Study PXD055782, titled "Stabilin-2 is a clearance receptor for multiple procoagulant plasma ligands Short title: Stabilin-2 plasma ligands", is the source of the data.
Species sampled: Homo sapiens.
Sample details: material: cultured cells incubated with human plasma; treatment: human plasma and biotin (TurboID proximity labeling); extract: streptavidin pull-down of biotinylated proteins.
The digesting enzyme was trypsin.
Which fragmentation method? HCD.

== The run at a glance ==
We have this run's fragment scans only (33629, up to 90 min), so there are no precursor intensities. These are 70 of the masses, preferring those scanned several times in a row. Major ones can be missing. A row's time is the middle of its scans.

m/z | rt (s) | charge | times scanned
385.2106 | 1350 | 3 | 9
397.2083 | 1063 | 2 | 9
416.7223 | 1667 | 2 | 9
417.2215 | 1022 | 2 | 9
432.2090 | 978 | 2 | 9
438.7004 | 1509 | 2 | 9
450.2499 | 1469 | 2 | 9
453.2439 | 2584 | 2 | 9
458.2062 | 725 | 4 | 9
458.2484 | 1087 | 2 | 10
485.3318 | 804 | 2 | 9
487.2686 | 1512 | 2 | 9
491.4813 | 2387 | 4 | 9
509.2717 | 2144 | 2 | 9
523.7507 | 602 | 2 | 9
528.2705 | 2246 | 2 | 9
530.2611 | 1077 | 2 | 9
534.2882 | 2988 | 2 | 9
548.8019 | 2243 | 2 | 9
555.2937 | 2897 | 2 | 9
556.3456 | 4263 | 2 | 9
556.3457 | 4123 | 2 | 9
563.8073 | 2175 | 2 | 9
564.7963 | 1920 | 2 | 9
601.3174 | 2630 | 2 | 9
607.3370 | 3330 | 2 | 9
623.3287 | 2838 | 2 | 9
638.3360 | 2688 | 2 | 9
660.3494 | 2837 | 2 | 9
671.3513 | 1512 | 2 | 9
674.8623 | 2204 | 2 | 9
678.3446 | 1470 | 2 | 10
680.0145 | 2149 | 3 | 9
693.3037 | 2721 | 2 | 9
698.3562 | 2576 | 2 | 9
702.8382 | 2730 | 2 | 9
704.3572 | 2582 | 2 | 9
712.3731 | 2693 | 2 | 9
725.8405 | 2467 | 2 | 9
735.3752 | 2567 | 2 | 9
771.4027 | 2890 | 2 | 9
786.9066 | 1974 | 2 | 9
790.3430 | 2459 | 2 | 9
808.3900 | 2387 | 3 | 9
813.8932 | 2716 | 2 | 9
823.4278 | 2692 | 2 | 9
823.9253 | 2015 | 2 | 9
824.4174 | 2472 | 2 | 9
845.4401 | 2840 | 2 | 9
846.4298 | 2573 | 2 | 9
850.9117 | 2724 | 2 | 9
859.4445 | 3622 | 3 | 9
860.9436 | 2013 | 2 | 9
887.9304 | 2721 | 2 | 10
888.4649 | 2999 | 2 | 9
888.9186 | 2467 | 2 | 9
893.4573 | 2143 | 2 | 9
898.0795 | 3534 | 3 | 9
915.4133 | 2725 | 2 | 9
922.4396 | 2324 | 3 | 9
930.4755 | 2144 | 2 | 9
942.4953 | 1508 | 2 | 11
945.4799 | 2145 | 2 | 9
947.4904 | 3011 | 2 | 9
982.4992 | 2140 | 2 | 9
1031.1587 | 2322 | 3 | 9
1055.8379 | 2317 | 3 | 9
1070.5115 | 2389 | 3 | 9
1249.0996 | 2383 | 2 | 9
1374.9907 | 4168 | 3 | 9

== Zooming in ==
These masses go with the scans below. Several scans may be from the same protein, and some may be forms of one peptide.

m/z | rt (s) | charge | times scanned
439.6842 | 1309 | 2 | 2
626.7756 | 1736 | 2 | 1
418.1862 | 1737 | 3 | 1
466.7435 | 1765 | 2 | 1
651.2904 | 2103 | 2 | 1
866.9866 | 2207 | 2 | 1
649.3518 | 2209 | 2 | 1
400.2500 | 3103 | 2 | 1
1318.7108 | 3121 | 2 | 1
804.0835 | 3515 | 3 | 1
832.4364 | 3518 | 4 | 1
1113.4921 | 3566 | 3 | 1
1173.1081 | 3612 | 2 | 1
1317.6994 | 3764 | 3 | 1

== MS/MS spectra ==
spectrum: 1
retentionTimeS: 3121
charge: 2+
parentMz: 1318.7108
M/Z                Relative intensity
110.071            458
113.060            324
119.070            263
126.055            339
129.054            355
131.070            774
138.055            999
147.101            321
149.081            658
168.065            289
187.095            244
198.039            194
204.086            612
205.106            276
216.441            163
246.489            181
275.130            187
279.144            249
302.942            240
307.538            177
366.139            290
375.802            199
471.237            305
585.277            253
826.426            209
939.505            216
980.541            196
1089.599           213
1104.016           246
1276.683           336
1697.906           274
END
Fragment matches: y10 (1089.599), y16 (1697.906), b4 (471.237), b5 (585.277), b7 (826.426), b8 (939.505), b11 (1276.683), imm(H) (110.071)
Proposed peptides:
1. YGLHNIQISHLSIASSQVELVEAK [0.90]
From: Cholesteryl ester transfer protein (CETP, P11597)

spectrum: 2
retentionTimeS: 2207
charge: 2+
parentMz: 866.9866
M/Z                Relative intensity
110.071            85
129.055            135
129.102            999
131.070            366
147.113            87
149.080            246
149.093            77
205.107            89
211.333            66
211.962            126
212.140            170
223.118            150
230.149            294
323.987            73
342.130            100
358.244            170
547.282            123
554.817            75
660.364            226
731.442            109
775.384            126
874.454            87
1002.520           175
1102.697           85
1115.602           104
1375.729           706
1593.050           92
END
Fragment matches: y1 (147.113), y6 (547.282), y7 (660.364), y8 (775.384), y9 (874.454), y10 (1002.520), y11 (1115.602), y13 (1375.729), b2 (230.149), b3 (358.244), b6 (731.442), y1-H2O (129.102), b2-H2O (212.140)
Proposed peptides:
1. KTKPYIQVDIGGGQTK [0.99]
From: Endoplasmic reticulum chaperone BiP (HSPA5, P11021)

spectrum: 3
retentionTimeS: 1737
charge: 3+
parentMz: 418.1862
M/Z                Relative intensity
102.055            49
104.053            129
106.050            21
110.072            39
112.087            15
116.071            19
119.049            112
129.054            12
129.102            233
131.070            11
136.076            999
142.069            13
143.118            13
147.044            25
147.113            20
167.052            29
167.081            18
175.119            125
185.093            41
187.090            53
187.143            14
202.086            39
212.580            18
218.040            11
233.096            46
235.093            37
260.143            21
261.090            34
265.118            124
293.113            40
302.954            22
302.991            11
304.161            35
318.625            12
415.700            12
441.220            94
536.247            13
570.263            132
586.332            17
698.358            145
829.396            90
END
Fragment matches: y1 (175.119), y2 (304.161), y3 (441.220), y4 (570.263), y5 (698.358), y6 (829.396), b2 (293.113), a2 (265.118), int. EM-CO (233.096), int. MK (260.143), int. EM (261.090), imm(E) (102.055), imm(M) (104.053), imm(H) (110.072), imm(R-NH3) (112.087), imm(Y) (136.076)
Proposed peptides:
1. YEMMKEHER [0.99]
From: Nucleobindin-2 (NUCB2, P80303)

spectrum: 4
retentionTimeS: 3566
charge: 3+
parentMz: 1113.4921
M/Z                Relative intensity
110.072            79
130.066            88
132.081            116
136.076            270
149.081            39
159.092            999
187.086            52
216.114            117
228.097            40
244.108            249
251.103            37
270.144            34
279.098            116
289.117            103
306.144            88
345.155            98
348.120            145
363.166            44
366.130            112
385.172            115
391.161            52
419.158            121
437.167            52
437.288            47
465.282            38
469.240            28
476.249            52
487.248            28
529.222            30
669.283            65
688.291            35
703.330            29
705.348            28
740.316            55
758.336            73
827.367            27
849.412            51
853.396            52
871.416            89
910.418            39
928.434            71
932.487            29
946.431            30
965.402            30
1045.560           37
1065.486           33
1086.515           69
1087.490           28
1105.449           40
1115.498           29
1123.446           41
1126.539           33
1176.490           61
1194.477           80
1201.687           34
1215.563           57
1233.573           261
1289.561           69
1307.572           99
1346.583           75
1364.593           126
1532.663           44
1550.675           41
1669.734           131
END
Fragment matches: none made
Proposed peptides: unidentified

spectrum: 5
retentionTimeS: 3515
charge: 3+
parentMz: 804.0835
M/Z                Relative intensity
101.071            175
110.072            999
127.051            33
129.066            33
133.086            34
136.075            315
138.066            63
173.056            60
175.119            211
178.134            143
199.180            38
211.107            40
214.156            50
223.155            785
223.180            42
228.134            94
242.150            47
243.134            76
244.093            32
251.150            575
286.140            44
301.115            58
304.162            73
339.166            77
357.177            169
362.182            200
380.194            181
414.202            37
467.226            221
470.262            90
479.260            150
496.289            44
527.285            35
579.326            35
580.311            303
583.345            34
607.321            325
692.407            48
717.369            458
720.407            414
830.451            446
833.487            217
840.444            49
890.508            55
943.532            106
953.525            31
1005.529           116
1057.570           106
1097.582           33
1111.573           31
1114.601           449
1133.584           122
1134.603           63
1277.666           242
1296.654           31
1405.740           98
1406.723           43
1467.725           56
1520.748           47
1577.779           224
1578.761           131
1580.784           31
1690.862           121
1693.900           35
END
Fragment matches: y1 (175.119), y2 (304.162), y3 (467.226), y4 (580.311), y5 (717.369), y6 (830.451), y7 (943.532), y8 (1057.570), y9 (1114.601), y10 (1277.666), y11 (1405.740), y12 (1520.748), y13 (1577.779), y14 (1690.862), b2 (251.150), b3 (380.194), b4 (479.260), b5 (607.321), b6 (720.407), b7 (833.487), b8 (890.508), b9 (1005.529), b10 (1133.584), b11 (1296.654), b13 (1467.725), b14 (1580.784), b15 (1693.900), y9-NH3 (1097.582), b3-H2O (362.182), a2 (223.155), a5 (579.326), a6 (692.407), int. GD (173.056), int. QI-CO (214.156), int. VQ (228.134), int. QI (242.150), int. IE (243.134), int. DQ (244.093), int. LGD (286.140), int. GDQ (301.115), int. EVQ-H2O (339.166), int. EVQ (357.177), int. IEVQ (470.262), imm(Q) (101.071), imm(H) (110.072), imm(Y) (136.075)
Proposed peptides:
1. HIEVQILGDQYGNILHLYER [0.90]
From: Pyruvate carboxylase, mitochondrial (PC, P11498)

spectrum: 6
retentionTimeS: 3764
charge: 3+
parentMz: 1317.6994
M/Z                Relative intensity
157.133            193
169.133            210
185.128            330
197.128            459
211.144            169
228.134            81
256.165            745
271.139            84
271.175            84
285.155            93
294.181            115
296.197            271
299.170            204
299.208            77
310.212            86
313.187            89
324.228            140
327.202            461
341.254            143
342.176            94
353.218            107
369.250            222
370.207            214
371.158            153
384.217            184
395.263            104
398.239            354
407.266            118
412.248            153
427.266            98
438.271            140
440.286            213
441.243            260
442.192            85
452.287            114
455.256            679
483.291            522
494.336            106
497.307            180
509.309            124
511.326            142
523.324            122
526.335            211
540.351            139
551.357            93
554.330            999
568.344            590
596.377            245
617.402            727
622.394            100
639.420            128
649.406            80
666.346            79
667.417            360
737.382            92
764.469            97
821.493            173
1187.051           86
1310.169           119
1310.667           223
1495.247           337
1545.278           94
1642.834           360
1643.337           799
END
Fragment matches: y2 (294.181), y3 (407.266), y5 (617.402), y7 (821.493), y23++ (1310.169), y27++ (1495.247), y30++ (1642.834), b2 (185.128), b3 (256.165), b4 (369.250), b5 (440.286), b6 (511.326), b7 (568.344), b8 (667.417), b9 (764.469), b8-H2O (649.406), a2 (157.133), a4 (341.254), a7 (540.351), a8 (639.420), int. AGV (228.134), int. VPV (296.197), int. AAGV (299.170), int. IAAG (313.187), int. PII (324.228), int. AIAA (327.202), int. GVPV (353.218), int. PGTD (371.158), int. VPVV (395.263), int. PGTDA (442.192), y23++ M+1 (1310.667), y30++ M+1 (1643.337)
Proposed peptides:
1. AIAIAAGVPVVPGTDAPITSLHEAHEFSNTYGFPIIFK [0.90]
From: Pyruvate carboxylase, mitochondrial (PC, P11498)

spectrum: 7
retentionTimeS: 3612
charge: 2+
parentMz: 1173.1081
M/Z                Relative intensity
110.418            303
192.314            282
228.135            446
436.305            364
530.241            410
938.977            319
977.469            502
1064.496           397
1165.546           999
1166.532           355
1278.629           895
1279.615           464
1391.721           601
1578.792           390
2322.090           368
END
Fragment matches: y9 (1166.532), y10 (1279.615), b2 (228.135)
Proposed peptides:
1. QVIPGLEQSLLDM(+15.99)C(+57.02)VGEKRR with an M+1 precursor [0.50]
2. QVIP(+15.99)GLEQSLLDMC(+57.02)VGEKRR with an M+1 precursor [0.10]
From: Peptidyl-prolyl cis-trans isomerase FKBP11 (FKBP11, Q9NYL4), if the peptide is right

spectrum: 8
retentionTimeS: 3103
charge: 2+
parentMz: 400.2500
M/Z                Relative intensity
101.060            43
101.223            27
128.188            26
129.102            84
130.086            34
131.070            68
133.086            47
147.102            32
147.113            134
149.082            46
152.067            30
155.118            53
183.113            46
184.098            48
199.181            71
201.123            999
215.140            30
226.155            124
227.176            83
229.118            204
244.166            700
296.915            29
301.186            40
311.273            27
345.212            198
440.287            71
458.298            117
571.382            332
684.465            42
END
Fragment matches: y1 (147.113), y2 (244.166), y3 (345.212), y4 (458.298), y5 (571.382), y6 (684.465), b2 (229.118), y1-H2O (129.102), y1-NH3 (130.086), y2-H2O (226.155), y4-H2O (440.287), a2 (201.123), int. LI-CO (199.181), int. LT (215.140), int. LI (227.176)
Proposed peptides:
1. DLILTPK [0.50]
2. DLLLTPK [0.50]
From: Unconventional myosin-If (MYO1F, O00160) (or a close relative)

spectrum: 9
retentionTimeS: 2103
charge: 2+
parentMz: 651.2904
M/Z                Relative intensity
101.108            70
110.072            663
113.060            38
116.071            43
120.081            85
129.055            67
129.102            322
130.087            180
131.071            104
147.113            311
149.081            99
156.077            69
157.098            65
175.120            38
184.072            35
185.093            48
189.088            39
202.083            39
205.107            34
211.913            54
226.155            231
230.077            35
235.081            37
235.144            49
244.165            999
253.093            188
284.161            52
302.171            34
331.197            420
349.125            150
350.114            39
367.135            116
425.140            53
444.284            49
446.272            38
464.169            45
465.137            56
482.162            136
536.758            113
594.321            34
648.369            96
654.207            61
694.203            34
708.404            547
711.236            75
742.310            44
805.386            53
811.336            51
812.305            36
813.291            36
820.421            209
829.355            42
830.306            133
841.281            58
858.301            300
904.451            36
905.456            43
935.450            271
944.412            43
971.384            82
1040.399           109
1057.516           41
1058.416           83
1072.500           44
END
Fragment matches: y1 (147.113), y2 (244.165), y3 (331.197), y4 (444.284), y6 (648.369), y8 (820.421), y9 (935.450), y10 (1072.500), y10++ (536.758), b2 (230.077), b3 (367.135), b4 (482.162), b6 (654.207), b7 (711.236), b8 (858.301), b9 (971.384), b10 (1058.416), y1-H2O (129.102), y1-NH3 (130.087), y2-H2O (226.155), b3-H2O (349.125), b3-NH3 (350.114), b4-NH3 (465.137), b7-NH3 (694.203), b8-NH3 (841.281), b10-H2O (1040.399), a2 (202.083), a8 (830.306), int. SP-CO (157.098), int. SP (185.093), int. DH (253.093), int. DHDG (425.140), imm(K) (101.108), imm(H) (110.072), imm(F) (120.081)
Proposed peptides:
1. NDHDGDGFISPK [0.99]
From: Peptidyl-prolyl cis-trans isomerase FKBP7 (FKBP7, Q9Y680)

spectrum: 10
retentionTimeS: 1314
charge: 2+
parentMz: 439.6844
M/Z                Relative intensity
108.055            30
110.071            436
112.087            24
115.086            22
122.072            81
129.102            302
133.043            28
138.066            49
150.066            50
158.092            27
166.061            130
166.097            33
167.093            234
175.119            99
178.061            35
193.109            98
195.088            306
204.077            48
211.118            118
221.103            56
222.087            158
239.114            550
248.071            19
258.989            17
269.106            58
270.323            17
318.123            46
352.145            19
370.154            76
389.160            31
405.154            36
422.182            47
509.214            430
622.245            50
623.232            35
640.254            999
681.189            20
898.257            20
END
Fragment matches: y1 (175.119), y3 (422.182), y4 (509.214), y5 (640.254), y6++ (389.160), b2 (239.114), b3 (370.154), y1-NH3 (158.092), y2-NH3 (318.123), y3-NH3 (405.154), y5-H2O (622.245), y5-NH3 (623.232), b2-H2O (221.103), b3-H2O (352.145), a2 (211.118), int. SC(+57.02) (248.071), int. HM (269.106), imm(H) (110.071), imm(R-NH3) (112.087), imm(C(cam)) (133.043)
Proposed peptides:
1. THMSSC(+57.02)R [0.99]
From: Zinc finger CCHC domain-containing protein 17 (ZCCHC17, Q9NP64)

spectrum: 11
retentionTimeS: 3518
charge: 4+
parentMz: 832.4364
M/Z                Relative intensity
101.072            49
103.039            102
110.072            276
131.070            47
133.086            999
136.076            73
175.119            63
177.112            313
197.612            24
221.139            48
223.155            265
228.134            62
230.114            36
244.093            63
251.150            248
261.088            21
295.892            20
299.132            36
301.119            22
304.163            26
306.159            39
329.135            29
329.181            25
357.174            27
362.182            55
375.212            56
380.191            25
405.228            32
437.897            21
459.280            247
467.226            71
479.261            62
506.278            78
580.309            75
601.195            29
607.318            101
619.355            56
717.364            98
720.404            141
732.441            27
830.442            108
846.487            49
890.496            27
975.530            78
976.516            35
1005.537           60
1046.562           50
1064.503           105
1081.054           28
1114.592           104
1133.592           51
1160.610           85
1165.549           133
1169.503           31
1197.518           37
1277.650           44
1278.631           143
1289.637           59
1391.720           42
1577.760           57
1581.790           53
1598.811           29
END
Fragment matches: y1 (175.119), y3 (459.280), b2 (251.150), b3 (380.191), b4 (479.261), b5 (607.318), b5++ (304.163), b6 (720.404), b9 (1005.537), b10 (1133.592), b3-H2O (362.182), b11-H2O (1278.631), a2 (223.155), int. SIQ (329.181), int. EVQ (357.174), imm(Q) (101.072), imm(H) (110.072), imm(Y) (136.076)
Proposed peptides:
1. HIEVQILGDQYGNILHLYERDC(+57.02)SIQRR with an M+1 precursor [0.75]
2. HIEVQILGDQYGN(+0.98)ILHLYERDC(+57.02)SIQRR [0.15]
From: Pyruvate carboxylase, mitochondrial (PC, P11498)

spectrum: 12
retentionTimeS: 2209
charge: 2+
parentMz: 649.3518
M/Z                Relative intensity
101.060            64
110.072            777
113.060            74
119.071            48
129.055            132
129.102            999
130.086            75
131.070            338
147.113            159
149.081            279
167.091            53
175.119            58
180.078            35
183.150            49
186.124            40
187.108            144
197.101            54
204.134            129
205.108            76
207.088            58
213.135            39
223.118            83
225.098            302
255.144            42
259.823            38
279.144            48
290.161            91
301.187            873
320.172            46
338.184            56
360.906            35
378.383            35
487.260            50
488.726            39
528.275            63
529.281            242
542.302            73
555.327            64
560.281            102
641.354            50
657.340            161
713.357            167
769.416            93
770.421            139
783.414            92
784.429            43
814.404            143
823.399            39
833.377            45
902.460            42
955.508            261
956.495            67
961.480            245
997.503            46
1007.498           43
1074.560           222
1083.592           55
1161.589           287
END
Fragment matches: y1 (147.113), y2 (204.134), y3 (301.187), y5 (529.281), y7 (657.340), y8 (770.421), y10 (955.508), y11 (1083.592), y11++ (542.302), b5 (528.275), b6 (641.354), b8 (769.416), b10 (997.503), y1-H2O (129.102), y1-NH3 (130.086), y2-H2O (186.124), a2 (187.108)
Proposed peptides:
1. DVKGQIGAPMPGK [0.99]
From: Pyruvate carboxylase, mitochondrial (PC, P11498)
Looks chimeric with: HSIFTPETNPR [z=2] - y1 (175.119), b2 (225.098), b3 (338.184), y4 (487.260), y6 (713.357), y7 (814.404), y9 (1074.560), y10 (1161.589)

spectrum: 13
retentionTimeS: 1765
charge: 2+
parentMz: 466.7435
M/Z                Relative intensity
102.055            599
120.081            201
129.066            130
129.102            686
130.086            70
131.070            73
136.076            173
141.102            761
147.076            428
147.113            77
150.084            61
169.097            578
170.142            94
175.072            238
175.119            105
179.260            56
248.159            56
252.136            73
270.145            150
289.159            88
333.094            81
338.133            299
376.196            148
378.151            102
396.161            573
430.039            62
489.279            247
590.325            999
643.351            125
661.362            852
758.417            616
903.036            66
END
Fragment matches: y1 (175.119), y4 (489.279), y5 (590.325), y6 (661.362), y7 (758.417), b2 (175.072), y6-H2O (643.351), a2 (147.076), int. PA-CO (141.102), int. PA (169.097), int. PAT-H2O (252.136), int. PAT (270.145)
Proposed peptides:
1. SSPATADKR [0.90]
From: Protein Shroom3 (SHROOM3, Q8TF72)

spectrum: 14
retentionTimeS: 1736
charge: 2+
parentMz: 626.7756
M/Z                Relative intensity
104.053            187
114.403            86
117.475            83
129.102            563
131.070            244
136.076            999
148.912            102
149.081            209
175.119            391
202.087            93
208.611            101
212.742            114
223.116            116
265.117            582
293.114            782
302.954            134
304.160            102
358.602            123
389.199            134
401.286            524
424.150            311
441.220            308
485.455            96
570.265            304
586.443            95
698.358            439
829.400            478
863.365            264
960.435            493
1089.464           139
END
The same neutral mass as scan 3, at another charge and at about the same time. The peaks in common include that scan's b2, y1, y2, y3, y4, y5 and y6.
Fragment matches: y1 (175.119), y2 (304.160), y3 (441.220), y4 (570.265), y5 (698.358), y6 (829.400), y7 (960.435), y8 (1089.464), b2 (293.114), b3 (424.150), a2 (265.117), imm(M) (104.053), imm(Y) (136.076)
Proposed peptides:
1. YEMMKEHER [0.99]
From: Nucleobindin-2 (NUCB2, P80303)

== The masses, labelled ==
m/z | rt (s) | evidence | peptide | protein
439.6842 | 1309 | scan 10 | THMSSC(+57.02)R | ZCCHC17
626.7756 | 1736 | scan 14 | YEMMKEHER | NUCB2
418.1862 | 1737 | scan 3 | YEMMKEHER | NUCB2
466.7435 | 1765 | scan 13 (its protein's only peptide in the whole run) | SSPATADKR | SHROOM3 (rests on one peptide)
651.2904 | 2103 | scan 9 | NDHDGDGFISPK | FKBP7
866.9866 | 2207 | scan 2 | KTKPYIQVDIGGGQTK | HSPA5
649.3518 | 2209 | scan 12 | DVKGQIGAPMPGK | PC
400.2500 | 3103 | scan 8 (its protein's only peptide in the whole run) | DLILTPK (I or L uncertain) | MYO1F (or a close relative) (rests on one peptide)
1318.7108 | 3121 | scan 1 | YGLHNIQISHLSIASSQVELVEAK | CETP
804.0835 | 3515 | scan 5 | HIEVQILGDQYGNILHLYER | PC
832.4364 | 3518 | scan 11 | HIEVQILGDQYGNILHLYERDC(+57.02)SIQRR with an M+1 precursor (uncertain) | PC
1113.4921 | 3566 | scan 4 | unassigned | -
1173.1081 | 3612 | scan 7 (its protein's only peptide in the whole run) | QVIPGLEQSLLDM(+15.99)C(+57.02)VGEKRR with an M+1 precursor (uncertain) | FKBP11, if the peptide is right (rests on one peptide)
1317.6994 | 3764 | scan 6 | AIAIAAGVPVVPGTDAPITSLHEAHEFSNTYGFPIIFK | PC

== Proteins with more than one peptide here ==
- Scans 5, 6, 11 and 12: 4 peptides of Pyruvate carboxylase, mitochondrial (PC, P11498). These scans cover residues 157-194, 244-270 and 1107-1119 of its 1178 residues.